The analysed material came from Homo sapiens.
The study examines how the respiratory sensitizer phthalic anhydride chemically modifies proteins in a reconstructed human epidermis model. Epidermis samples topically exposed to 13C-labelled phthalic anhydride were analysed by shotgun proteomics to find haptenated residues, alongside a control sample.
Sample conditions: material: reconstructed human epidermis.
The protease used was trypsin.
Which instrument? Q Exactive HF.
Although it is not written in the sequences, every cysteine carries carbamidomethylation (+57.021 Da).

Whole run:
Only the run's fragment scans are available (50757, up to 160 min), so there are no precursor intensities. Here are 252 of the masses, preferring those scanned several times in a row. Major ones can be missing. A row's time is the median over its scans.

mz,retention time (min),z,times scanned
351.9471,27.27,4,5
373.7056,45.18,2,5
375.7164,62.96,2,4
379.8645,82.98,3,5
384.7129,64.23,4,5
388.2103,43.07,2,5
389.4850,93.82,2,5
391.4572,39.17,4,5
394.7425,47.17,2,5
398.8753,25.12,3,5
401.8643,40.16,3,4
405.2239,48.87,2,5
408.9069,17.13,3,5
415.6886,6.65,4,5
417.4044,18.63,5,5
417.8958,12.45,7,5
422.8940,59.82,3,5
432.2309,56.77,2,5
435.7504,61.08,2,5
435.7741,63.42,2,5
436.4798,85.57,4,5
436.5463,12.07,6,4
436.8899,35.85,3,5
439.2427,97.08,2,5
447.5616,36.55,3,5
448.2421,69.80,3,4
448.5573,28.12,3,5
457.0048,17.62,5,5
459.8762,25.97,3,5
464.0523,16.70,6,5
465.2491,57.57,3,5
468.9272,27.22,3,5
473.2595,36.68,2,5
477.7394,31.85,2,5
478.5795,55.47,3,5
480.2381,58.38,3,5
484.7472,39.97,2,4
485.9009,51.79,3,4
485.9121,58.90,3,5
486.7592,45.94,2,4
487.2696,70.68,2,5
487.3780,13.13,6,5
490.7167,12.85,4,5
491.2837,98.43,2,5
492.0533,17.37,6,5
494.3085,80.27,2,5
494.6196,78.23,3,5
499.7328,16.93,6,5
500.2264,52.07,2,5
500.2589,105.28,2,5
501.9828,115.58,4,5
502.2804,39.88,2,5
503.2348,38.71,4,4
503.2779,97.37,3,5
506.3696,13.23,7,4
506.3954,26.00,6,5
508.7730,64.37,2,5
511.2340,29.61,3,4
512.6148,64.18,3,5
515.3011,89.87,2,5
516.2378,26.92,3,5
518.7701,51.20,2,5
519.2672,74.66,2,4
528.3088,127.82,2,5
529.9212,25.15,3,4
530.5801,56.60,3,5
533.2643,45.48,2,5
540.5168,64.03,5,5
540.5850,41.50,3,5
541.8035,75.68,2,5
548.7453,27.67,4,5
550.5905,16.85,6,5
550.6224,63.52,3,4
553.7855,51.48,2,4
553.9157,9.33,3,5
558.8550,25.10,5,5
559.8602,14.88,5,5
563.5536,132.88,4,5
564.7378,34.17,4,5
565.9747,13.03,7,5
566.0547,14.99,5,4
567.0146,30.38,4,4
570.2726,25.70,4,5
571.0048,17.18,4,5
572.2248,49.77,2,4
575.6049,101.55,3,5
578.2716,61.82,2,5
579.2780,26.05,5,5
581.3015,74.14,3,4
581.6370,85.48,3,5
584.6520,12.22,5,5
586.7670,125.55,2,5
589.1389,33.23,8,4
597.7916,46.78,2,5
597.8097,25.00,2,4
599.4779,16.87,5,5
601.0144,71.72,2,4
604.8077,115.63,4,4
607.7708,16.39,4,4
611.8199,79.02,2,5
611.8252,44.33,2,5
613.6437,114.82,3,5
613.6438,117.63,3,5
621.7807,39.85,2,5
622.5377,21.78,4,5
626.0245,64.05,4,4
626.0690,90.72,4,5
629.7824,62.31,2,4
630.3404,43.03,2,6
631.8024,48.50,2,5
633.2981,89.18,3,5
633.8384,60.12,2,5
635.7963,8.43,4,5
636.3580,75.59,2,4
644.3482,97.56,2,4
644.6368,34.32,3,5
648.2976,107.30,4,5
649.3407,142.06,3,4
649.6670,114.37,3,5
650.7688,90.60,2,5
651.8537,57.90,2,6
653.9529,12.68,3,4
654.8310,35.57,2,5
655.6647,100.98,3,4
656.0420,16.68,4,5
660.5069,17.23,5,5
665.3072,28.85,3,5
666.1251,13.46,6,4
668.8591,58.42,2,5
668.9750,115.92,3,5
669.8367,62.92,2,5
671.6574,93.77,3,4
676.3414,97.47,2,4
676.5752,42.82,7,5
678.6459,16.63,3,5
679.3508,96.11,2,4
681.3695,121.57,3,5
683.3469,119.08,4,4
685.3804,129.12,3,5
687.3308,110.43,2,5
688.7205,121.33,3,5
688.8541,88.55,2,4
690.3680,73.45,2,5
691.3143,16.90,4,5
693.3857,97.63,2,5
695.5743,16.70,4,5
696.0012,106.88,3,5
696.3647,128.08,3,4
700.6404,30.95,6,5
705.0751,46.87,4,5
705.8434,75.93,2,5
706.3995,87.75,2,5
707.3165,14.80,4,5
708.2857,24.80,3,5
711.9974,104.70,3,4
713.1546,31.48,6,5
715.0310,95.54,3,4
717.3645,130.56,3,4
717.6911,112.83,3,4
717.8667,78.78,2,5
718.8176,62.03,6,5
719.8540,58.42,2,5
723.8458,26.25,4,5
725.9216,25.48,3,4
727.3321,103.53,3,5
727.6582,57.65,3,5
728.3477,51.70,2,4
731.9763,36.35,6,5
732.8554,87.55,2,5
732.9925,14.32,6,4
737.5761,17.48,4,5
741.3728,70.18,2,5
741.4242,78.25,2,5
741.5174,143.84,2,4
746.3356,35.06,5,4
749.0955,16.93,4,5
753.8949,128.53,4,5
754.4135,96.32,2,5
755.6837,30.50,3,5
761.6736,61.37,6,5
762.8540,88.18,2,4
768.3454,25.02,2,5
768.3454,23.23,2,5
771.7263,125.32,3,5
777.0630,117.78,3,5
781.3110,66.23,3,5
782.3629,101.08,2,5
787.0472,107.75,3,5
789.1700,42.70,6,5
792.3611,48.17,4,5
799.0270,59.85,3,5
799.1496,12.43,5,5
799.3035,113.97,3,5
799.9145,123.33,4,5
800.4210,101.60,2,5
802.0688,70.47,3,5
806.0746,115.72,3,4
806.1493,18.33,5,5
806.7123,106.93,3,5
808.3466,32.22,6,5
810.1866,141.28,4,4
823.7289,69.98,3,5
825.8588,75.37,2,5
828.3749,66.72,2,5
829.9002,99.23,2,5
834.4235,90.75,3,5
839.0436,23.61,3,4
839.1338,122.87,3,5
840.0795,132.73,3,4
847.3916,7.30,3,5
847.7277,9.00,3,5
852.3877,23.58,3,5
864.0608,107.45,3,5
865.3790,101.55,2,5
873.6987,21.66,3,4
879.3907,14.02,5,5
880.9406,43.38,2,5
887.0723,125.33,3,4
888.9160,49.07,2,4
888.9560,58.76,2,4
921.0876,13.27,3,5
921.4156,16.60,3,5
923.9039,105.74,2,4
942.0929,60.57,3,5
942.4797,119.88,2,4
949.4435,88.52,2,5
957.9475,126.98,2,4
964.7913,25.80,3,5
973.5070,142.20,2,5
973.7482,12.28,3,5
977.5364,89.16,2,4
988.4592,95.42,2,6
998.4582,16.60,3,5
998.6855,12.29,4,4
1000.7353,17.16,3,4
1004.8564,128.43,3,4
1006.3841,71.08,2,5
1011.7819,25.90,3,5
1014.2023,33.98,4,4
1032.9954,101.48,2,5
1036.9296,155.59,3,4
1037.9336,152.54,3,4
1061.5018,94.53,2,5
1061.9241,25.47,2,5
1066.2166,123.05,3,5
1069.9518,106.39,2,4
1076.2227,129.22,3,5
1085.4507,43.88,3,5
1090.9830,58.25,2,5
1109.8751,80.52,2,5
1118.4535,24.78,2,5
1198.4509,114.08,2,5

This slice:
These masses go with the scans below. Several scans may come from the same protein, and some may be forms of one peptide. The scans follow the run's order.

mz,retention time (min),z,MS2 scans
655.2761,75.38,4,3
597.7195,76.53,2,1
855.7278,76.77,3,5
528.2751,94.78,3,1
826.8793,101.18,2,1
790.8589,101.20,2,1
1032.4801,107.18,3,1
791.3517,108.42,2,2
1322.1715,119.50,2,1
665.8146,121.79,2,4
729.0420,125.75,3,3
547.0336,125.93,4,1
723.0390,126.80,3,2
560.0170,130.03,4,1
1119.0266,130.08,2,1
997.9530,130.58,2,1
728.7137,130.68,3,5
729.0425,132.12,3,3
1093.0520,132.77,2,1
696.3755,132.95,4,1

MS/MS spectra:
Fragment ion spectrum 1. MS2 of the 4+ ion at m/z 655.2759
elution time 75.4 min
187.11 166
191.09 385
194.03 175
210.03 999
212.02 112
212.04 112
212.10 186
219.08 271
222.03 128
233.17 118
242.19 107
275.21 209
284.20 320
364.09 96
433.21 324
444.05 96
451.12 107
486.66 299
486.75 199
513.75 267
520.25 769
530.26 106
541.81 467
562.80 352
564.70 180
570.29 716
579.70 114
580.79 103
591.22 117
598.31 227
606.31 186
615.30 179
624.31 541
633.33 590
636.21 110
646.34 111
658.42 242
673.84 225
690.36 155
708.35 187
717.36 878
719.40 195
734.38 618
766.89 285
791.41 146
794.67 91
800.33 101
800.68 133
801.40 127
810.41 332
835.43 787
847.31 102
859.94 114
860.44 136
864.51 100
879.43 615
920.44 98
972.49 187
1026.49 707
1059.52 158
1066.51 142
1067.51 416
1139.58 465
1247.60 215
Fragment assignments: 433.21 y5 | 520.25 y6 +S | 633.33 y7 +I | 734.38 y8 +T | 835.43 y9 +T | 972.49 y10 +H | 486.75 y10²⁺ | 1059.52 y11 +S | 530.26 y11²⁺ | 580.79 y12²⁺ +T | 1247.60 y13 +S | 624.31 y13²⁺ | 673.84 y14²⁺ +V | 717.36 y15²⁺ +S | 766.89 y16²⁺ +V | 810.41 y17²⁺ +S | 859.94 y18²⁺ +V | 800.68 y24³⁺ | 219.08 b2 +MS | 615.30 y13-H2O²⁺ | 708.35 y15-H2O²⁺ | 801.40 y17-H2O²⁺ | 191.09 a2 | 187.11 int(VS) | 212.10 int(PN) | 860.44 y18²⁺ isotope
Putative IDs:
1) MSGECAPNVSVSVSTSHTTISGGGSR, carrying an iron(III) ion in place of three protons (+52.911 Da) at an undetermined site (0.90)
Protein: Keratin, type II cytoskeletal 1 (KRT1, P04264) (or a close relative)

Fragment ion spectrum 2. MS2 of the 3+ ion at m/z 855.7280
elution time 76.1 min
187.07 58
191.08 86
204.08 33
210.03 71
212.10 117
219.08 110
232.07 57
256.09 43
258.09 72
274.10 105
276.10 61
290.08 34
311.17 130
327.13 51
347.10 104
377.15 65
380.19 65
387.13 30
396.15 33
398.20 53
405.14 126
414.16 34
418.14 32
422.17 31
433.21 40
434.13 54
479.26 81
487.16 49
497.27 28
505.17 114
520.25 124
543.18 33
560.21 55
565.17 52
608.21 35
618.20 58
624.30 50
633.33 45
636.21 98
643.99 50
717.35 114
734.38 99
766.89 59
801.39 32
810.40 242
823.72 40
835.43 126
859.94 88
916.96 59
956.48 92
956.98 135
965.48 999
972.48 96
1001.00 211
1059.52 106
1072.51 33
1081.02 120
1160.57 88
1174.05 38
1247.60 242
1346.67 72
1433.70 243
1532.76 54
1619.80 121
Compared with scan 1, the neutral mass is about 52.91 Da lighter. Recurring here: that scan's y10, y11, y13, y13²⁺, y15²⁺, y16²⁺, y17²⁺ and y18²⁺.
Fragment assignments: 433.21 y5 | 520.25 y6 +S | 633.33 y7 +I | 734.38 y8 +T | 835.43 y9 +T | 972.48 y10 +H | 1059.52 y11 +S | 1160.57 y12 +T | 1247.60 y13 +S | 624.30 y13²⁺ | 1346.67 y14 +V | 1433.70 y15 +S | 717.35 y15²⁺ | 1532.76 y16 +V | 766.89 y16²⁺ | 1619.80 y17 +S | 810.40 y17²⁺ | 859.94 y18²⁺ +V | 916.96 y19²⁺ +N | 965.48 y20²⁺ +P | 1001.00 y21²⁺ +A | 1081.02 y22²⁺ +C | 1174.05 y24²⁺ +GE | 219.08 b2 +MS | 276.10 b3 +G | 405.14 b4 +E | 565.17 b5 +C | 636.21 b6 +A | 801.39 y17-H2O²⁺ | 956.48 y20-H2O²⁺ | 956.98 y20-NH3²⁺ | 1072.51 y22-NH3²⁺ | 258.09 b3-H2O | 387.13 b4-H2O | 618.20 b6-H2O | 191.08 a2 | 377.15 a4 | 608.21 a6 | 187.07 int(GE) | 204.08 int(CA-CO) | 212.10 int(PN) | 232.07 int(CA) | 256.09 int(SGE-H2O) | 274.10 int(SGE) | 290.08 int(EC) | 311.17 int(PNV) | 347.10 int(GEC) | 398.20 int(PNVS) | 418.14 int(GECA) | 434.13 int(SGEC) | 497.27 int(PNVSV)
Putative IDs:
1) MSGECAPNVSVSVSTSHTTISGGGSR (0.99)
Protein: Keratin, type II cytoskeletal 1 (KRT1, P04264) (or a close relative)

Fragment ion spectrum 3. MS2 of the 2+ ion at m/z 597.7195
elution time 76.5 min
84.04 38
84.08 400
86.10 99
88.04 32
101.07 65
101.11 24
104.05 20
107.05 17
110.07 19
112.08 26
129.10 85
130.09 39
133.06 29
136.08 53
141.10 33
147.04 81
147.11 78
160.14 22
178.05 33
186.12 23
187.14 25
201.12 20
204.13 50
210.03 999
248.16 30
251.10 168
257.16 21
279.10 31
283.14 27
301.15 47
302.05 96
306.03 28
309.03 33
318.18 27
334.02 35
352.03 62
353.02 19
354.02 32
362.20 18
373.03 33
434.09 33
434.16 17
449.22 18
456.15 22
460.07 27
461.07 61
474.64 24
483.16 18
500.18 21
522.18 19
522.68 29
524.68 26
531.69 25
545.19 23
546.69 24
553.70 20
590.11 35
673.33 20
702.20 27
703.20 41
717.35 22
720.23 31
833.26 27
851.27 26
Fragment assignments: 147.11 y1 +K | 248.16 y2 +T | 362.20 y3 +N | 460.07 b3 +D(fe)YQ | 702.20 b5 +EL | 129.10 y1-H2O | 130.09 y1-NH3 | 717.35 y6-H2O | 84.04 imm(E-H2O) | 84.08 imm(K-NH3) | 86.10 imm(L/I) | 101.07 imm(Q) | 101.11 imm(K) | 104.05 imm(M) | 136.08 imm(Y)
Putative IDs:
1) DYQELMNTK plus an iron(III) ion in place of three protons (+52.911 Da), site not determined (0.40)
Protein: Keratin, type II cytoskeletal 1 (KRT1, P04264) (or a close relative), if the peptide is right

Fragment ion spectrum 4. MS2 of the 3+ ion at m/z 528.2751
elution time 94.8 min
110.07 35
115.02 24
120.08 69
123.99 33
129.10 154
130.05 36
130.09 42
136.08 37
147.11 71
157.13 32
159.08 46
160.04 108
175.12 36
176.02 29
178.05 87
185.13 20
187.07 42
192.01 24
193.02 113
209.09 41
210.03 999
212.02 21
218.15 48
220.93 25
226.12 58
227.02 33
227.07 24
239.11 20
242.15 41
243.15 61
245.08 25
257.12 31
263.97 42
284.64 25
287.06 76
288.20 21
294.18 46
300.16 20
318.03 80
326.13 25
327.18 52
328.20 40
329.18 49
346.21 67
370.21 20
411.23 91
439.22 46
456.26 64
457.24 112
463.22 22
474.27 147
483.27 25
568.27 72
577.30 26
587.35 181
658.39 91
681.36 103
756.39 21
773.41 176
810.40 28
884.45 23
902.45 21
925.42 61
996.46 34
Fragment assignments: 147.11 y1 +K | 218.15 y2 +A | 346.21 y3 +Q | 474.27 y4 +Q | 587.35 y5 +L | 294.18 y5²⁺ | 658.39 y6 +A | 773.41 y7 +D | 902.45 y8 +E | 226.12 b2 +N(-nh3)K | 568.27 b5 +LND | 284.64 b5²⁺ | 681.36 b6 +L | 810.40 b7 +E | 925.42 b8 +D | 463.22 b8²⁺ | 996.46 b9 +A | 129.10 y1-H2O | 130.09 y1-NH3 | 328.20 y3-H2O | 329.18 y3-NH3 | 456.26 y4-H2O | 457.24 y4-NH3 | 756.39 y7-NH3 | 884.45 y8-H2O | 209.09 b2-NH3 | 300.16 int(DAL) | 370.21 int(LQQ)
Putative IDs:
1) N(-nh3)KLNDLEDALQQAK (0.40)
2) NKLN(-nh3)DLEDALQQAK (0.35)
Protein: Keratin, type II cytoskeletal 1 (KRT1, P04264) (or a close relative), if the peptide is right

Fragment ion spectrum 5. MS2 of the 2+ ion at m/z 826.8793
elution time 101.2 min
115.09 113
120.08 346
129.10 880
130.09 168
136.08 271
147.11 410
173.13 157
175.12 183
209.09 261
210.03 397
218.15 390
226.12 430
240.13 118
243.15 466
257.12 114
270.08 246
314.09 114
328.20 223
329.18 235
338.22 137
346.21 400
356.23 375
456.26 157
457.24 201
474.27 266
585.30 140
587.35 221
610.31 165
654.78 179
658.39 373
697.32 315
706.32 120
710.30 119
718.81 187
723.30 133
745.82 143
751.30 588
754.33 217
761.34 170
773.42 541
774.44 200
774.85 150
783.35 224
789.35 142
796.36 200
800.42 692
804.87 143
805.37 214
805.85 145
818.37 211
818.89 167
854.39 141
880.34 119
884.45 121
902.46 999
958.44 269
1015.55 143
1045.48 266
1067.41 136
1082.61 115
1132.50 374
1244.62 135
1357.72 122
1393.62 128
Fragment assignments: 147.11 y1 +K | 218.15 y2 +A | 346.21 y3 +Q | 474.27 y4 +Q | 587.35 y5 +L | 658.39 y6 +A | 773.42 y7 +D | 902.46 y8 +E | 1015.55 y9 +L | 243.15 b2 +NK | 356.23 b3 +L | 751.30 b6 +ND(fe)L | 880.34 b7 +E | 129.10 y1-H2O | 130.09 y1-NH3 | 328.20 y3-H2O | 329.18 y3-NH3 | 456.26 y4-H2O | 457.24 y4-NH3 | 884.45 y8-H2O | 761.34 y13-NH3²⁺ | 226.12 b2-NH3 | 338.22 b3-H2O | 723.30 a6 | 818.37 precursor-NH3²⁺ | 257.12 int(QQ)
Putative IDs:
1) NKLNDLEDALQQAK + an iron(III) ion in place of three protons (+52.911 Da) (site open) (0.90)
Protein: Keratin, type II cytoskeletal 1 (KRT1, P04264) (or a close relative)

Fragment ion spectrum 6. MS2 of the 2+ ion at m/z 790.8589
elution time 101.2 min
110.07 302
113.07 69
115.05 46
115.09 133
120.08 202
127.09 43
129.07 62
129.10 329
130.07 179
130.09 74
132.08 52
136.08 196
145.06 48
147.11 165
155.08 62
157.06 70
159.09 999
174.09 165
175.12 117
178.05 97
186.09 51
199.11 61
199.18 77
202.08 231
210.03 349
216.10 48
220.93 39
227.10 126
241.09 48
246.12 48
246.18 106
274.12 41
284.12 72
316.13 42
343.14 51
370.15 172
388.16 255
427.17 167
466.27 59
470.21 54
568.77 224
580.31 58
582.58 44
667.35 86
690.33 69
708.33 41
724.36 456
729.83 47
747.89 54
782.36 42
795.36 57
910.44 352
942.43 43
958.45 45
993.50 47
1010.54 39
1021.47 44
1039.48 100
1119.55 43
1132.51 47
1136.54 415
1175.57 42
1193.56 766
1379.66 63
Fragment assignments: 147.11 y1 +K | 246.18 y2 +V | 466.27 y4 +GY | 580.31 y5 +N | 667.35 y6 +S | 724.36 y7 +G | 910.44 y8 +W | 1039.48 y9 +E | 1136.54 y10 +P | 568.77 y10²⁺ | 1193.56 y11 +G | 690.33 y12²⁺ +W | 202.08 b2 +NS | 388.16 b3 +W | 129.10 y1-H2O | 130.09 y1-NH3 | 1021.47 y9-H2O | 370.15 b3-H2O | 427.17 b4-H2O | 174.09 a2 | 782.36 precursor-NH3²⁺ | 127.09 int(GP-CO) | 145.06 int(GS) | 155.08 int(GP) | 199.11 int(PE-CO) | 227.10 int(PE) | 246.12 int(SW-CO) | 274.12 int(SW) | 284.12 int(GPE) | 316.13 int(GSNG) | 470.21 int(WGPE) | 136.08 imm(Y) | 159.09 imm(W)
Putative IDs:
1) NSWGPEWGSNGYVK (0.99)
Protein: Cathepsin L2 (CTSV, O60911)

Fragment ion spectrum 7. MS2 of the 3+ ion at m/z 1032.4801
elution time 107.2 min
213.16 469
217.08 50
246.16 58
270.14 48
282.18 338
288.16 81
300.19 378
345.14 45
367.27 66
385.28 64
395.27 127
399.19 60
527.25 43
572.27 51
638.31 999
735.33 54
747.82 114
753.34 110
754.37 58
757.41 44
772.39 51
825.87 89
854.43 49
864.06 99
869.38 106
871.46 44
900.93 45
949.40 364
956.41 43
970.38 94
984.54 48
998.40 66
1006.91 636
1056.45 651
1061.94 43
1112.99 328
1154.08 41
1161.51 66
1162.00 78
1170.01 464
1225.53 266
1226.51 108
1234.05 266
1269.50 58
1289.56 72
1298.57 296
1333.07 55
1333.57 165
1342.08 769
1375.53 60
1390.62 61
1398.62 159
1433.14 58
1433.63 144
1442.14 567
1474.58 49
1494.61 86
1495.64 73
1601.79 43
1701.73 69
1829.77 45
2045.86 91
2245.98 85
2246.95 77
Fragment assignments: 246.16 y2 +AR | 638.31 y6 | 753.34 y7 +N(deam) | 970.38 y9 +GC | 1494.61 y14 | 747.82 y14²⁺ | 825.87 y15²⁺ +R | 869.38 y16²⁺ +S | 949.40 y17²⁺ +C | 1006.91 y18²⁺ +D | 1056.45 y19²⁺ +V | 1112.99 y20²⁺ +L | 1170.01 y21²⁺ +N | 1234.05 y22²⁺ +Q | 1298.57 y23²⁺ +E | 1342.08 y24²⁺ +S | 1398.62 y25²⁺ +L | 1442.14 y26²⁺ +S | 213.16 b2 +LV | 300.19 b3 +S | 757.41 b7 | 871.46 b8 +N | 984.54 b9 +L | 1601.79 b14 | 998.40 y18-NH3²⁺ | 1225.53 y22-NH3²⁺ | 1289.56 y23-H2O²⁺ | 1333.07 y24-H2O²⁺ | 1333.57 y24-NH3²⁺ | 1433.14 y26-H2O²⁺ | 1433.63 y26-NH3²⁺ | 282.18 b3-H2O | 395.27 b4-H2O | 854.43 b8-NH3 | 217.08 int(SE) | 270.14 int(SLS-H2O) | 288.16 int(SLS) | 345.14 int(SEQ)
Putative IDs:
1) LVSLSEQNLVDCSRPQGNQGCN(deam)GGFMAR (0.99)
Protein: Cathepsin L2 (CTSV, O60911)

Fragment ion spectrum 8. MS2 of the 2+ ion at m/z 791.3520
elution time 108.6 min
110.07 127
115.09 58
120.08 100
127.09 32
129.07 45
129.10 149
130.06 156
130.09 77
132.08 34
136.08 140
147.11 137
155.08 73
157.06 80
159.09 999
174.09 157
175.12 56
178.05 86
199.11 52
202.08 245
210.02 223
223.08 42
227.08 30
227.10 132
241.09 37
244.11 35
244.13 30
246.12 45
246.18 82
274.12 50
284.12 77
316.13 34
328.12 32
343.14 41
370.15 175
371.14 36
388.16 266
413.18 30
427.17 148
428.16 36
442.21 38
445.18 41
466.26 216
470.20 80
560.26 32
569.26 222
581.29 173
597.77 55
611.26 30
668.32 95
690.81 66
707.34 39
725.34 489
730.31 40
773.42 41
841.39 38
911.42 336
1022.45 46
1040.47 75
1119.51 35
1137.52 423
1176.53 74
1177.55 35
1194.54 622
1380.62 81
Against scan 6, the neutral mass is about 0.99 Da heavier. Shared peaks include scan 6's b2, b3, y1, y2 and y4. Moved by the same mass: that scan's y5 to 581.29, y6 to 668.32, y7 to 725.34, y8 to 911.42, y9 to 1040.47.
Fragment assignments: 147.11 y1 +K | 246.18 y2 +V | 466.26 y4 +GY | 581.29 y5 +N(deam) | 668.32 y6 +S | 725.34 y7 +G | 911.42 y8 +W | 1040.47 y9 +E | 1137.52 y10 +P | 569.26 y10²⁺ | 1194.54 y11 +G | 597.77 y11²⁺ | 1380.62 y12 +W | 690.81 y12²⁺ | 202.08 b2 +NS | 388.16 b3 +W | 445.18 b4 +G | 129.10 y1-H2O | 130.09 y1-NH3 | 707.34 y7-H2O | 1022.45 y9-H2O | 1119.51 y10-H2O | 560.26 y10-H2O²⁺ | 1176.53 y11-H2O | 370.15 b3-H2O | 427.17 b4-H2O | 174.09 a2 | 127.09 int(GP-CO) | 155.08 int(GP) | 199.11 int(PE-CO) | 227.10 int(PE) | 244.11 int(WG) | 246.12 int(SW-CO) | 274.12 int(SW) | 284.12 int(GPE) | 316.13 int(EW) | 413.18 int(PEW) | 470.20 int(WGPE) | 136.08 imm(Y) | 159.09 imm(W)
Putative IDs:
1) NSWGPEWGSN(deam)GYVK (0.99)
Protein: Cathepsin L2 (CTSV, O60911)

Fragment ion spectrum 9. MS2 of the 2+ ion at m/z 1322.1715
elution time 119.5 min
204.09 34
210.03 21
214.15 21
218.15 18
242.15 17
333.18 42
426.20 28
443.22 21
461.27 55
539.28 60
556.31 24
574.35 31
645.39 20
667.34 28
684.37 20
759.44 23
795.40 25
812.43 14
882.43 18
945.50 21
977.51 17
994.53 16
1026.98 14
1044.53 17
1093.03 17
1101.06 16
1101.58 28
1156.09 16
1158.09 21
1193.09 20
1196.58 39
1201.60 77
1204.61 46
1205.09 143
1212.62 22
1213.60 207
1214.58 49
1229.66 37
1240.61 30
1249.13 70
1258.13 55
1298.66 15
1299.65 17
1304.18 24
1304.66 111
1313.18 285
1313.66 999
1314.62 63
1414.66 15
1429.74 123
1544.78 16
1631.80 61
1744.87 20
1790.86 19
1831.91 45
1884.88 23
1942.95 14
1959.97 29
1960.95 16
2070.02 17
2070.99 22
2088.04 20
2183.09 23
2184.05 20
Fragment assignments: 218.15 y2 +AK | 333.18 y3 +D | 461.27 y4 +K | 574.35 y5 +L | 645.39 y6 +A | 759.44 y7 +N | 945.50 y9 +GE | 1101.58 y10 +R | 1229.66 y11 +Q | 1429.74 y13 +AE | 1544.78 y14 +D | 1631.80 y15 +S | 1744.87 y16 +I | 1831.91 y17 +S | 1959.97 y18 +Q | 2088.04 y19 +Q | 1044.53 y19²⁺ | 1101.06 y20²⁺ +L | 1158.09 y21²⁺ +N | 1201.60 y22²⁺ +S | 1258.13 y23²⁺ +I | 242.15 b2 +QI | 443.22 b4 +SN | 556.31 b5 +L | 684.37 b6 +Q | 812.43 b7 +Q | 1214.58 b11 | 1414.66 b13 +AE | 1884.88 b17 | 2070.02 b19 +NA | 2183.09 b20 +L | 1156.09 b21²⁺ +K | 1213.60 b22²⁺ +D | 1249.13 b23²⁺ +A | 1212.62 y11-NH3 | 1942.95 y18-NH3 | 2070.99 y19-NH3 | 2184.05 y20-NH3 | 1193.09 y22-NH3²⁺ | 426.20 b4-NH3 | 539.28 b5-NH3 | 667.34 b6-NH3 | 795.40 b7-NH3 | 882.43 b8-NH3 | 994.53 b9-H2O | 1196.58 b11-H2O | 1026.98 b19-NH3²⁺ | 1204.61 b22-H2O²⁺ | 1205.09 b22-NH3²⁺ | 1240.61 b23-NH3²⁺ | 214.15 a2 | 1313.18 precursor-H2O²⁺ | 1313.66 precursor-NH3²⁺
Putative IDs:
1) QISNLQQSISDAEQRGENALKDAK (0.99)
Protein: Keratin, type II cytoskeletal 1 (KRT1, P04264) (or a close relative)

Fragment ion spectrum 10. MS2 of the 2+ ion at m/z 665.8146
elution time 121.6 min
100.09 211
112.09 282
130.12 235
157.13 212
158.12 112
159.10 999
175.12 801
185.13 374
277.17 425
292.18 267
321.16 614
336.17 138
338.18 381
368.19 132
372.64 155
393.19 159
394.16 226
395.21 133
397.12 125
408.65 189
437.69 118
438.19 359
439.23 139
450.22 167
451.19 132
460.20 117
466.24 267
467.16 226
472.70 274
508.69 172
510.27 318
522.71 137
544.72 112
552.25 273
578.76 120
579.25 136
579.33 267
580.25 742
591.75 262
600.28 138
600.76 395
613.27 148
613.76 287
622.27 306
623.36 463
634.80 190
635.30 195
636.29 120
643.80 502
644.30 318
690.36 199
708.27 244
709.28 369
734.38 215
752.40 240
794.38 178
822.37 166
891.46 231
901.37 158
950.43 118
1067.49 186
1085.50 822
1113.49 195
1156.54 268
Fragment assignments: 175.12 y1 +R | 338.18 y2 +Y | 439.23 y3 +T | 510.27 y4 +A | 752.40 y6 +EI | 185.13 b2 +LA | 321.16 y2-NH3 | 734.38 y6-H2O | 368.19 y6-NH3²⁺ | 508.69 y8-NH3²⁺ | 600.76 y10-NH3²⁺ | 157.13 a2 | 112.09 imm(R-NH3)
Putative IDs:
1) LALDIEIATYR plus an iron(III) ion in place of three protons (+52.911 Da), site not determined (0.45)
2) LALDLEIATYR plus an iron(III) ion in place of three protons (+52.911 Da), site not determined (0.45)
Protein: Keratin, type II cytoskeletal 1 (KRT1, P04264) (or a close relative)

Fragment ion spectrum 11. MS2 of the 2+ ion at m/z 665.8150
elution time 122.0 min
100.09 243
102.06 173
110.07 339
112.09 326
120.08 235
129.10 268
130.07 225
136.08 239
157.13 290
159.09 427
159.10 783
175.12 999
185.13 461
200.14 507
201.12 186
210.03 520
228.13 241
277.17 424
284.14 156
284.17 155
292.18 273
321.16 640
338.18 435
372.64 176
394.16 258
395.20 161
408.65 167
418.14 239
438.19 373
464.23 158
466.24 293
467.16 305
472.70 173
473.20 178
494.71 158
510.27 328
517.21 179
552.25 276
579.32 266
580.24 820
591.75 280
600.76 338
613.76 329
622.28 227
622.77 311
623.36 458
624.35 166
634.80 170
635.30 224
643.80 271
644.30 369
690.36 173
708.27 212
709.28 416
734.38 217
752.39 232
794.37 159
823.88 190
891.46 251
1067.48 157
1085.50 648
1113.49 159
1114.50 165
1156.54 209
Fragment assignments: 175.12 y1 +R | 338.18 y2 +Y | 510.27 y4 +AT | 752.39 y6 +EI | 517.21 y8²⁺ +D(fe)I | 185.13 b2 +LA | 321.16 y2-NH3 | 734.38 y6-H2O | 600.76 y10-NH3²⁺ | 157.13 a2 | 102.06 imm(E) | 112.09 imm(R-NH3) | 136.08 imm(Y)
Putative IDs:
1) LALDIEIATYR with an iron(III) ion in place of three protons (+52.911 Da) (unlocalised) (0.45)
2) LALDLEIATYR with an iron(III) ion in place of three protons (+52.911 Da) (unlocalised) (0.45)
Protein: Keratin, type II cytoskeletal 1 (KRT1, P04264) (or a close relative)

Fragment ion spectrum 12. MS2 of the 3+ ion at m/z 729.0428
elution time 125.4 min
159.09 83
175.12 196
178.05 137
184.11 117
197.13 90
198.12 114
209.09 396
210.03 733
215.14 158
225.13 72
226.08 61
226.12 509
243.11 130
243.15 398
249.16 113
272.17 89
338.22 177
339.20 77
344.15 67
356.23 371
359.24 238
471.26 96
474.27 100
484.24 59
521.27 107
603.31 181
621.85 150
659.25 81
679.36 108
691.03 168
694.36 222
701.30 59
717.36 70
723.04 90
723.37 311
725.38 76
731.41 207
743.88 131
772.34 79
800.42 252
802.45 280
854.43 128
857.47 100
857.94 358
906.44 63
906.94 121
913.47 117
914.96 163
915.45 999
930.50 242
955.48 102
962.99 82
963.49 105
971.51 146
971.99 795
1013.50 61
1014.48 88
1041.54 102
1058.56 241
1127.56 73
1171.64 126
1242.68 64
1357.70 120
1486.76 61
Fragment assignments: 175.12 y1 +R | 359.24 y3 +LA | 474.27 y4 +D | 603.31 y5 +E | 731.41 y6 +K | 802.45 y7 +A | 930.50 y8 +Q | 1058.56 y9 +Q | 1171.64 y10 +L | 1242.68 y11 +A | 621.85 y11²⁺ | 1357.70 y12 +D | 679.36 y12²⁺ | 1486.76 y13 +E | 743.88 y13²⁺ | 800.42 y14²⁺ +L | 857.94 y15²⁺ +D | 915.45 y16²⁺ +N(deam) | 971.99 y17²⁺ +L | 691.03 y18³⁺ +K | 243.15 b2 +NK | 356.23 b3 +L | 471.26 b4 +N(deam) | 1014.48 b9 | 1127.56 b10 +L | 913.47 y8-NH3 | 1041.54 y9-NH3 | 521.27 y9-NH3²⁺ | 906.44 y16-H2O²⁺ | 906.94 y16-NH3²⁺ | 962.99 y17-H2O²⁺ | 225.13 b2-H2O | 226.12 b2-NH3 | 338.22 b3-H2O | 339.20 b3-NH3 | 723.04 precursor-H2O³⁺ | 723.37 precursor-NH3³⁺ | 344.15 int(LN(deam)D) | 963.49 y17-H2O²⁺ isotope
Putative IDs:
1) NKLN(deam)DLEDALQQAKEDLAR (0.99)
Protein: Keratin, type II cytoskeletal 1 (KRT1, P04264) (or a close relative)

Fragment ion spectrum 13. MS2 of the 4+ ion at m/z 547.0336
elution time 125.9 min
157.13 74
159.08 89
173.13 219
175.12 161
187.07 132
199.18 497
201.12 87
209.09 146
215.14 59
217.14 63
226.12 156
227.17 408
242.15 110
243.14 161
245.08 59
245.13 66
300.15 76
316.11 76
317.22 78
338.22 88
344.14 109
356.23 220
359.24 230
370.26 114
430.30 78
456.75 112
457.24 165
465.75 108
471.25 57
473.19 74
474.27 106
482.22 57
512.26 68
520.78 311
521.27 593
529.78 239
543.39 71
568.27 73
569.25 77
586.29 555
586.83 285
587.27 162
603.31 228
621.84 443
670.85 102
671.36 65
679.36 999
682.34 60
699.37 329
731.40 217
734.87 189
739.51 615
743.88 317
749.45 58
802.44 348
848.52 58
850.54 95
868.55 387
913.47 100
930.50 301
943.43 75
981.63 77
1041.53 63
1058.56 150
The same neutral mass as scan 12, at another charge. Recurring here: scan 12's y5, y6, y7, y8, y9, y11²⁺, y12²⁺ and y13²⁺.
Fragment assignments: 175.12 y1 +R | 359.24 y3 +LA | 474.27 y4 +D | 603.31 y5 +E | 731.40 y6 +K | 802.44 y7 +A | 930.50 y8 +Q | 465.75 y8²⁺ | 1058.56 y9 +Q | 529.78 y9²⁺ | 621.84 y11²⁺ +AL | 679.36 y12²⁺ +D | 743.88 y13²⁺ +E | 243.14 b2 +NK | 356.23 b3 +L | 471.25 b4 +N(deam) | 586.29 b5 +D | 699.37 b6 +L | 943.43 b8 +ED | 457.24 y4-NH3 | 913.47 y8-NH3 | 456.75 y8-H2O²⁺ | 1041.53 y9-NH3 | 520.78 y9-H2O²⁺ | 521.27 y9-NH3²⁺ | 670.85 y12-NH3²⁺ | 734.87 y13-H2O²⁺ | 226.12 b2-NH3 | 338.22 b3-H2O | 568.27 b5-H2O | 682.34 b6-NH3 | 159.08 int(DA-CO) | 187.07 int(DA) | 242.15 int(LQ) | 245.08 int(ED) | 300.15 int(DAL) | 316.11 int(EDA) | 344.14 int(LN(deam)D) | 473.19 int(N(deam)DLE)
Putative IDs:
1) NKLN(deam)DLEDALQQAKEDLAR (0.99)
Protein: Keratin, type II cytoskeletal 1 (KRT1, P04264) (or a close relative)

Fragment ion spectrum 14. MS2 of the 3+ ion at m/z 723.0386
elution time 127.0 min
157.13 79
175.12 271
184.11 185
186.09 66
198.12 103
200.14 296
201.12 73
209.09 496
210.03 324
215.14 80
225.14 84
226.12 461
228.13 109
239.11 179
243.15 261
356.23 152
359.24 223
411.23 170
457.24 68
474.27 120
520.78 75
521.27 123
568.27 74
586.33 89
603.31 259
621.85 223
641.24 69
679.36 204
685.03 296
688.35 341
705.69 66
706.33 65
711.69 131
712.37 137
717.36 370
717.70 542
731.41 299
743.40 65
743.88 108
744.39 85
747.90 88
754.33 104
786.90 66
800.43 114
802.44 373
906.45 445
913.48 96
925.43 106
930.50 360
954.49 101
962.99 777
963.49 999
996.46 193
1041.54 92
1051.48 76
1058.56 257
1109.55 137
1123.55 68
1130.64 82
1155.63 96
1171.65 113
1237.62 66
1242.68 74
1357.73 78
Relative to scan 13, this peptide measures about 18.01 Da lighter. The peaks in common include scan 13's y5, y6, y7, y8, y9, y11²⁺, y12²⁺ and y13²⁺. Moved by the same mass: scan 13's b5 to 568.27, b8 to 925.43.
Fragment assignments: 175.12 y1 +R | 359.24 y3 +LA | 474.27 y4 +D | 603.31 y5 +E | 731.41 y6 +K | 802.44 y7 +A | 930.50 y8 +Q | 1058.56 y9 +Q | 1171.65 y10 +L | 586.33 y10²⁺ | 1242.68 y11 +A | 621.85 y11²⁺ | 1357.73 y12 +D | 679.36 y12²⁺ | 743.88 y13²⁺ +E | 800.43 y14²⁺ +L | 906.45 y16²⁺ +N(-nh3)D | 962.99 y17²⁺ +L | 685.03 y18³⁺ +K | 243.15 b2 +NK | 356.23 b3 +L | 568.27 b5 +N(-nh3)D | 925.43 b8 +LED | 996.46 b9 +A | 1109.55 b10 +L | 1237.62 b11 +Q | 457.24 y4-NH3 | 913.48 y8-NH3 | 1041.54 y9-NH3 | 520.78 y9-H2O²⁺ | 521.27 y9-NH3²⁺ | 954.49 y17-NH3²⁺ | 225.14 b2-H2O | 226.12 b2-NH3 | 717.36 precursor-NH3³⁺ | 200.14 int(AK) | 717.70 precursor-NH3³⁺ isotope | 963.49 y17²⁺ isotope
Putative IDs:
1) NKLN(-nh3)DLEDALQQAKEDLAR (0.75)
Protein: Keratin, type II cytoskeletal 1 (KRT1, P04264) (or a close relative), if the peptide is right

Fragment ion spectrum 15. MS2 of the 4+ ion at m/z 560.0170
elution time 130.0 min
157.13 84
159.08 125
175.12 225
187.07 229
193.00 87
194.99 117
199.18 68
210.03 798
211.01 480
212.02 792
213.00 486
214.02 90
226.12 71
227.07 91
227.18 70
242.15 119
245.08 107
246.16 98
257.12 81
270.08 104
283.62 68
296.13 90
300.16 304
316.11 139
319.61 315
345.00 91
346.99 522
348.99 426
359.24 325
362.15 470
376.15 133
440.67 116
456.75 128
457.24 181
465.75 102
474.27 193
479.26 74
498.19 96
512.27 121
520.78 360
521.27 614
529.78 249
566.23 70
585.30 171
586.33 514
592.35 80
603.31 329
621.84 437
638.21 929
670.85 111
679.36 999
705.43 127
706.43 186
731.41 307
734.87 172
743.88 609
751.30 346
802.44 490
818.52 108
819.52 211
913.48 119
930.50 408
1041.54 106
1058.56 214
Relative to scan 5, the neutral mass is about 584.29 Da heavier. Recurring here: scan 5's b6. Shifted by that mass: that scan's y1 to 731.41 (y6 here), y2 to 802.44 (y7 here), y3 to 930.50 (y8 here), y4 to 1058.56 (y9 here).
Fragment assignments: 175.12 y1 +R | 246.16 y2 +A | 359.24 y3 +L | 474.27 y4 +D | 603.31 y5 +E | 731.41 y6 +K | 802.44 y7 +A | 930.50 y8 +Q | 465.75 y8²⁺ | 1058.56 y9 +Q | 529.78 y9²⁺ | 586.33 y10²⁺ +L | 621.84 y11²⁺ +A | 679.36 y12²⁺ +D | 743.88 y13²⁺ +E | 638.21 b5 | 319.61 b5²⁺ | 751.30 b6 +L | 376.15 b6²⁺ | 440.67 b7²⁺ +E | 498.19 b8²⁺ +D | 457.24 y4-NH3 | 585.30 y5-H2O | 913.48 y8-NH3 | 456.75 y8-H2O²⁺ | 1041.54 y9-NH3 | 520.78 y9-H2O²⁺ | 521.27 y9-NH3²⁺ | 670.85 y12-NH3²⁺ | 734.87 y13-H2O²⁺ | 226.12 b2-NH3 | 159.08 int(DA-CO) | 187.07 int(DA) | 227.07 int(ED-H2O) | 242.15 int(LQ) | 245.08 int(ED) | 257.12 int(QQ) | 300.16 int(DAL) | 316.11 int(EDA)
Putative IDs:
1) NKLNDLEDALQQAKEDLAR with an iron(III) ion in place of three protons (+52.911 Da) (unlocalised) (0.90)
Protein: Keratin, type II cytoskeletal 1 (KRT1, P04264) (or a close relative)

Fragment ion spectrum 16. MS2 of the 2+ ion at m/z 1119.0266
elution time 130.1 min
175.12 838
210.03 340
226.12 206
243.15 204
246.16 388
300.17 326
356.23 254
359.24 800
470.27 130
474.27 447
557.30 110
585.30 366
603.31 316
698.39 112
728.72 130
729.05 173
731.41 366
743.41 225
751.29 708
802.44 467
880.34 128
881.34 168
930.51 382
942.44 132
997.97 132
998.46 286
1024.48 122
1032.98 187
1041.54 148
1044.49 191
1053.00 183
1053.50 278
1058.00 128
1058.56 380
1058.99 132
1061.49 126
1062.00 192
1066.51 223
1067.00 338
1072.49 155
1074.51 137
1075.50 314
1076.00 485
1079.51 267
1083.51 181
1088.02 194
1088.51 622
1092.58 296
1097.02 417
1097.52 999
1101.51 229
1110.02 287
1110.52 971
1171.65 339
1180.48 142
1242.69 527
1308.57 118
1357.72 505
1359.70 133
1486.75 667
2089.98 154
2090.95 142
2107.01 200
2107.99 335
Same neutral mass as scan 15, at another charge and at about the same time. The peaks in common include scan 15's y2, y3, y4, y5, y6, y7, y8 and y9.
Fragment assignments: 175.12 y1 +R | 246.16 y2 +A | 359.24 y3 +L | 474.27 y4 +D | 603.31 y5 +E | 731.41 y6 +K | 802.44 y7 +A | 930.51 y8 +Q | 1058.56 y9 +Q | 1171.65 y10 +L | 1242.69 y11 +A | 1357.72 y12 +D | 1486.75 y13 +E | 1062.00 y18²⁺ | 243.15 b2 +NK | 356.23 b3 +L | 470.27 b4 +N | 751.29 b6 +D(fe)L | 880.34 b7 +E | 585.30 y5-H2O | 1041.54 y9-NH3 | 1053.00 y18-H2O²⁺ | 1053.50 y18-NH3²⁺ | 226.12 b2-NH3 | 1110.02 precursor-H2O²⁺ | 1110.52 precursor-NH3²⁺
Putative IDs:
1) NKLNDLEDALQQAKEDLAR with an iron(III) ion in place of three protons (+52.911 Da); the site is not settled (0.90)
Protein: Keratin, type II cytoskeletal 1 (KRT1, P04264) (or a close relative)

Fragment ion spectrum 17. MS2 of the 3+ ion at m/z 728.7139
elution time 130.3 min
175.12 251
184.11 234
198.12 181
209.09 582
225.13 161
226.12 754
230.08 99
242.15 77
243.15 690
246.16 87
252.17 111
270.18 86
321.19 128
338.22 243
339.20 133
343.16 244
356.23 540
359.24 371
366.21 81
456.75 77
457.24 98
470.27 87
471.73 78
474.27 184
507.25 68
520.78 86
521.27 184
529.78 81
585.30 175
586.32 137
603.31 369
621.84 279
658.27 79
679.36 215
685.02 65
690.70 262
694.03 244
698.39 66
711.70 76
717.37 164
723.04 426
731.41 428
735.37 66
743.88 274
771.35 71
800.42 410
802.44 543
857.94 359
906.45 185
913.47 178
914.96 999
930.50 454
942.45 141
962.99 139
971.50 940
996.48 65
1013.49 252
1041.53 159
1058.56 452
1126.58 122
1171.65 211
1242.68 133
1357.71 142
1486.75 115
Compared with scan 13, the neutral mass is about 0.99 Da lighter. Shared peaks include that scan's y6, y7, y8, y9, y9²⁺, y11²⁺, y12²⁺ and y13²⁺. Shifted by that mass: that scan's b4 to 470.27, b5 to 585.30, b6 to 698.39, b8 to 942.45.
Fragment assignments: 175.12 y1 +R | 246.16 y2 +A | 359.24 y3 +L | 474.27 y4 +D | 603.31 y5 +E | 731.41 y6 +K | 366.21 y6²⁺ | 802.44 y7 +A | 930.50 y8 +Q | 1058.56 y9 +Q | 529.78 y9²⁺ | 1171.65 y10 +L | 586.32 y10²⁺ | 1242.68 y11 +A | 621.84 y11²⁺ | 1357.71 y12 +D | 679.36 y12²⁺ | 1486.75 y13 +E | 743.88 y13²⁺ | 800.42 y14²⁺ +L | 857.94 y15²⁺ +D | 914.96 y16²⁺ +N | 971.50 y17²⁺ +L | 690.70 y18³⁺ +K | 243.15 b2 +NK | 356.23 b3 +L | 470.27 b4 +N | 585.30 b5 +D | 698.39 b6 +L | 942.45 b8 +ED | 471.73 b8²⁺ | 1013.49 b9 +A | 507.25 b9²⁺ | 1126.58 b10 +L | 457.24 y4-NH3 | 913.47 y8-NH3 | 456.75 y8-H2O²⁺ | 1041.53 y9-NH3 | 520.78 y9-H2O²⁺ | 521.27 y9-NH3²⁺ | 735.37 y13-NH3²⁺ | 906.45 y16-NH3²⁺ | 962.99 y17-NH3²⁺ | 225.13 b2-H2O | 226.12 b2-NH3 | 338.22 b3-H2O | 339.20 b3-NH3 | 723.04 precursor-NH3³⁺ | 230.08 int(ND) | 242.15 int(LQ) | 343.16 int(LND)
Putative IDs:
1) NKLNDLEDALQQAKEDLAR (0.99)
Protein: Keratin, type II cytoskeletal 1 (KRT1, P04264) (or a close relative)

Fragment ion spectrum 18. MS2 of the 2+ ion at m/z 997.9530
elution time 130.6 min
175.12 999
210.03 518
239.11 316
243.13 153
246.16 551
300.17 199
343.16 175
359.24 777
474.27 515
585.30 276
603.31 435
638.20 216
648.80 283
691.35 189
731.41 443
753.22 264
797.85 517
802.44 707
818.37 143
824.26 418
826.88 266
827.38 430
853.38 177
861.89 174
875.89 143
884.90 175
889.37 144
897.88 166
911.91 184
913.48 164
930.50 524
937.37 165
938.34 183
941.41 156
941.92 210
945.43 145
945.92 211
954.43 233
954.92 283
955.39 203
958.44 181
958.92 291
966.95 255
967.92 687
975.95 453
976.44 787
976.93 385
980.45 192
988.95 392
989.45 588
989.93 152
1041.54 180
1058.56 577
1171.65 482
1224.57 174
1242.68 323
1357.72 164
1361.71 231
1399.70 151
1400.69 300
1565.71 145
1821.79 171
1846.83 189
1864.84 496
Against scan 16, this peptide measures about 242.15 Da lighter. The peaks in common include scan 16's y5, y6, y7, y8, y9, y10, y11 and y12. Shifted by that mass: scan 16's b7 to 638.20 (b5 here).
Fragment assignments: 175.12 y1 +R | 246.16 y2 +A | 359.24 y3 +L | 474.27 y4 +D | 603.31 y5 +E | 731.41 y6 +K | 802.44 y7 +A | 930.50 y8 +Q | 1058.56 y9 +Q | 1171.65 y10 +L | 1242.68 y11 +A | 1357.72 y12 +D | 826.88 y14²⁺ +LE(fe) | 941.41 y16²⁺ +ND | 343.16 b3 +LND | 638.20 b5 +LE(fe) | 753.22 b6 +D | 824.26 b7 +A | 585.30 y5-H2O | 913.48 y8-NH3 | 1041.54 y9-NH3 | 818.37 y14-NH3²⁺ | 988.95 precursor-H2O²⁺ | 989.45 precursor-NH3²⁺ | 827.38 y14²⁺ isotope | 941.92 y16²⁺ isotope
Putative IDs:
1) LNDLEDALQQAKEDLAR + an iron(III) ion in place of three protons (+52.911 Da) (site open) (0.90)
Protein: Keratin, type II cytoskeletal 1 (KRT1, P04264) (or a close relative)

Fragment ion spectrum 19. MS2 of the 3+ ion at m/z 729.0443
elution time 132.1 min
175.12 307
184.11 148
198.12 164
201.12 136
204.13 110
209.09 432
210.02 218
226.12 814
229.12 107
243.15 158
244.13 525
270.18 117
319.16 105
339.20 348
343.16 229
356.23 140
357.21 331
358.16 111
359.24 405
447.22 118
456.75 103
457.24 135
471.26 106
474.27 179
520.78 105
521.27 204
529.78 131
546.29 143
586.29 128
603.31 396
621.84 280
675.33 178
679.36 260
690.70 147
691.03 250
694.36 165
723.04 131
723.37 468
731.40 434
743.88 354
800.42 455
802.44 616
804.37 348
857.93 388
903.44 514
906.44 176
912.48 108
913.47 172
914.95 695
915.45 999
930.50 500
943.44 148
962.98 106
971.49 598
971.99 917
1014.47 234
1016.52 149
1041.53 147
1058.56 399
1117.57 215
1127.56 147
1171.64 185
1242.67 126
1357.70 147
The same precursor as scan 12, but 7 min later. A modification may sit on another residue here, which would move the fragments between the two sites. Shared peaks include that scan's y10, y11, y11²⁺, y12, y12²⁺, y13²⁺, y14²⁺ and y15²⁺.
Fragment assignments: 175.12 y1 +R | 359.24 y3 +LA | 474.27 y4 +D | 603.31 y5 +E | 731.40 y6 +K | 802.44 y7 +A | 930.50 y8 +Q | 1058.56 y9 +Q | 529.78 y9²⁺ | 1171.64 y10 +L | 1242.67 y11 +A | 621.84 y11²⁺ | 1357.70 y12 +D | 679.36 y12²⁺ | 743.88 y13²⁺ +E | 800.42 y14²⁺ +L | 857.93 y15²⁺ +D | 914.95 y16²⁺ +N | 971.49 y17²⁺ +L | 690.70 y18³⁺ +K | 244.13 b2 +N(deam)K | 357.21 b3 +L | 471.26 b4 +N | 943.44 b8 | 1014.47 b9 +A | 1127.56 b10 +L | 457.24 y4-NH3 | 912.48 y8-H2O | 913.47 y8-NH3 | 456.75 y8-H2O²⁺ | 1041.53 y9-NH3 | 520.78 y9-H2O²⁺ | 521.27 y9-NH3²⁺ | 906.44 y16-NH3²⁺ | 962.98 y17-NH3²⁺ | 226.12 b2-H2O | 339.20 b3-H2O | 723.04 precursor-H2O³⁺ | 723.37 precursor-NH3³⁺ | 201.12 int(DL-CO) | 229.12 int(DL) | 343.16 int(LND) | 356.23 int(KLN) | 358.16 int(DLE) | 691.03 y18³⁺ isotope | 915.45 y16²⁺ isotope | 971.99 y17²⁺ isotope
Putative IDs:
1) N(deam)KLNDLEDALQQAKEDLAR (0.65)
2) NKLN(deam)DLEDALQQAKEDLAR (0.35)
Protein: Keratin, type II cytoskeletal 1 (KRT1, P04264) (or a close relative)

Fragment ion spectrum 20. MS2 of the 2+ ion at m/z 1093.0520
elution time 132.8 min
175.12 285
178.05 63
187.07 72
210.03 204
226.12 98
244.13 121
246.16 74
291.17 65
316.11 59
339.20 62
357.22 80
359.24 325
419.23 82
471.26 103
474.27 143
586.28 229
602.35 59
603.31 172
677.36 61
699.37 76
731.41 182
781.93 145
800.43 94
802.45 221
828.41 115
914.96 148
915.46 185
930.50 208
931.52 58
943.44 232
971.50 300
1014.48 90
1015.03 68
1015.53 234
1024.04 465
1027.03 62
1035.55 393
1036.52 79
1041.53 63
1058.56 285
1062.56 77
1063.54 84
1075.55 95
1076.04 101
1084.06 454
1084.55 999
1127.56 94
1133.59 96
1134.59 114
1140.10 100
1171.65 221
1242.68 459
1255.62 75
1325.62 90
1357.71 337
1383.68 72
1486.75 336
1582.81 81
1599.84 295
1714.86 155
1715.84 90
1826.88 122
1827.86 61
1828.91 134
Same neutral mass as scan 13, in a different charge state, but 7 min later. A modification may sit on another residue here, which would move the fragments between the two sites. Shared peaks include scan 13's y1, y3, y4, y5, y6, y7, y8 and y9.
Fragment assignments: 175.12 y1 +R | 246.16 y2 +A | 359.24 y3 +L | 474.27 y4 +D | 603.31 y5 +E | 731.41 y6 +K | 802.45 y7 +A | 930.50 y8 +Q | 1058.56 y9 +Q | 1171.65 y10 +L | 1242.68 y11 +A | 1357.71 y12 +D | 1486.75 y13 +E | 1599.84 y14 +L | 800.43 y14²⁺ | 1714.86 y15 +D | 1828.91 y16 +N | 914.96 y16²⁺ | 971.50 y17²⁺ +L | 1035.55 y18²⁺ +K | 244.13 b2 +N(deam)K | 357.22 b3 +L | 471.26 b4 +N | 586.28 b5 +D | 699.37 b6 +L | 828.41 b7 +E | 943.44 b8 +D | 1014.48 b9 +A | 1127.56 b10 +L | 1255.62 b11 +Q | 1383.68 b12 +Q | 1582.81 b14 +AK | 1826.88 b16 +ED | 1041.53 y9-NH3 | 1027.03 y18-NH3²⁺ | 226.12 b2-H2O | 339.20 b3-H2O | 1084.06 precursor-H2O²⁺ | 1084.55 precursor-NH3²⁺ | 187.07 int(DA) | 316.11 int(EDA) | 915.46 y16²⁺ isotope
Putative IDs:
1) N(deam)KLNDLEDALQQAKEDLAR (0.90)
Protein: Keratin, type II cytoskeletal 1 (KRT1, P04264) (or a close relative)

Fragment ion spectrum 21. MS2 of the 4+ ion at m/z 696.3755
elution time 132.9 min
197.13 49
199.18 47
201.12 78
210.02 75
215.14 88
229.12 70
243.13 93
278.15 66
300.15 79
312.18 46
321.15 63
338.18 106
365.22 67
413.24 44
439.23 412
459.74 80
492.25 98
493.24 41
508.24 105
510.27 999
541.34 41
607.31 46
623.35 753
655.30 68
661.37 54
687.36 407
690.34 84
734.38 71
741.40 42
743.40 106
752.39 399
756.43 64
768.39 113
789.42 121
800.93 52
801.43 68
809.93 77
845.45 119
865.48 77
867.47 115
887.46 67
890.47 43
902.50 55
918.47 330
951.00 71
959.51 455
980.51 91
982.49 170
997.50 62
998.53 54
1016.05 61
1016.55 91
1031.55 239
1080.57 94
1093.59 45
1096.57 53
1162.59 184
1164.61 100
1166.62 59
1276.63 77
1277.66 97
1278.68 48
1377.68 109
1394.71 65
Fragment assignments: 338.18 y2 +YR | 439.23 y3 +T | 510.27 y4 +A | 623.35 y5 +I | 312.18 y5²⁺ | 752.39 y6 +E | 865.48 y7 +L | 980.51 y8 +D | 1093.59 y9 +L | 1164.61 y10 +A | 890.47 y22³⁺ | 661.37 b5 | 789.42 b6 +Q | 918.47 b7 +E | 459.74 b7²⁺ | 1031.55 b8 +L | 1162.59 b9 +M | 1276.63 b10 +N | 1377.68 b11 +T | 809.93 b13²⁺ +KL | 845.45 b14²⁺ +A | 959.51 b16²⁺ +LD | 1016.05 b17²⁺ +L | 1080.57 b18²⁺ +E | 321.15 y2-NH3 | 492.25 y4-H2O | 493.24 y4-NH3 | 734.38 y6-H2O | 867.47 y15-H2O²⁺ | 800.93 b13-H2O²⁺ | 801.43 b13-NH3²⁺ | 951.00 b16-NH3²⁺ | 199.18 a2 | 201.12 int(LD-CO) | 215.14 int(EL-CO) | 229.12 int(LD) | 243.13 int(EL) | 300.15 int(ALD) | 413.24 int(LALD) | 1016.55 b17²⁺ isotope
Putative IDs:
1) LLRDYQELMNTKLALDLEIATYR (0.99)
Protein: Keratin, type II cytoskeletal 1 (KRT1, P04264) (or a close relative)

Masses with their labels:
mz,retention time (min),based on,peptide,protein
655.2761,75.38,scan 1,"MSGECAPNVSVSVSTSHTTISGGGSR plus an iron(III) ion in place of three protons (+52.911 Da), site not determined",KRT1 (or a close relative)
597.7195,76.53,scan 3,"DYQELMNTK, carrying an iron(III) ion in place of three protons (+52.911 Da) at an undetermined site (only a guess)","KRT1 (or a close relative), if the peptide is right"
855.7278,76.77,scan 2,MSGECAPNVSVSVSTSHTTISGGGSR,KRT1 (or a close relative)
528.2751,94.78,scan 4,N(-nh3)KLNDLEDALQQAK (only a guess),"KRT1 (or a close relative), if the peptide is right"
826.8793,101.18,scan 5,"NKLNDLEDALQQAK and an iron(III) ion in place of three protons (+52.911 Da), position not fixed by the fragments",KRT1 (or a close relative)
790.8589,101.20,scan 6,NSWGPEWGSNGYVK,CTSV
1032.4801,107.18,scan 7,LVSLSEQNLVDCSRPQGNQGCN(deam)GGFMAR,CTSV
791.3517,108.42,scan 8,NSWGPEWGSN(deam)GYVK,CTSV
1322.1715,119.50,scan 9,QISNLQQSISDAEQRGENALKDAK,KRT1 (or a close relative)
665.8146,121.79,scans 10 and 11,"LALDIEIATYR plus an iron(III) ion in place of three protons (+52.911 Da), site not determined (I or L uncertain)",KRT1 (or a close relative)
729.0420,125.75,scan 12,NKLN(deam)DLEDALQQAKEDLAR,KRT1 (or a close relative)
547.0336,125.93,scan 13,NKLN(deam)DLEDALQQAKEDLAR,KRT1 (or a close relative)
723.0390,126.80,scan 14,NKLN(-nh3)DLEDALQQAKEDLAR (uncertain),"KRT1 (or a close relative), if the peptide is right"
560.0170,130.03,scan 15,"NKLNDLEDALQQAKEDLAR plus an iron(III) ion in place of three protons (+52.911 Da), site not determined",KRT1 (or a close relative)
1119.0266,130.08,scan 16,"NKLNDLEDALQQAKEDLAR and an iron(III) ion in place of three protons (+52.911 Da), position not fixed by the fragments",KRT1 (or a close relative)
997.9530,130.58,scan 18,"LNDLEDALQQAKEDLAR and an iron(III) ion in place of three protons (+52.911 Da), position not fixed by the fragments",KRT1 (or a close relative)
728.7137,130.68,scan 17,NKLNDLEDALQQAKEDLAR,KRT1 (or a close relative)
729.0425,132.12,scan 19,N(deam)KLNDLEDALQQAKEDLAR (site uncertain),KRT1 (or a close relative)
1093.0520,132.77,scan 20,N(deam)KLNDLEDALQQAKEDLAR,KRT1 (or a close relative)
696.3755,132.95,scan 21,LLRDYQELMNTKLALDLEIATYR,KRT1 (or a close relative)

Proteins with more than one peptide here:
- Scans 1, 2, 5, 9, 10, 11, 12, 13, 15, 16, 17, 18, 19, 20 and 21: 7 peptides of Keratin, type II cytoskeletal 1 (KRT1, P04264). These scans cover residues 418-483 and 493-518 of its 644 residues. 1 of the peptides could also come from a close relative. Scans 3, 4 and 14 may belong here too.
- Scans 6, 7 and 8: 2 peptides of Cathepsin L2 (CTSV, O60911). These scans cover residues 158-185 and 301-314 of its 334 residues.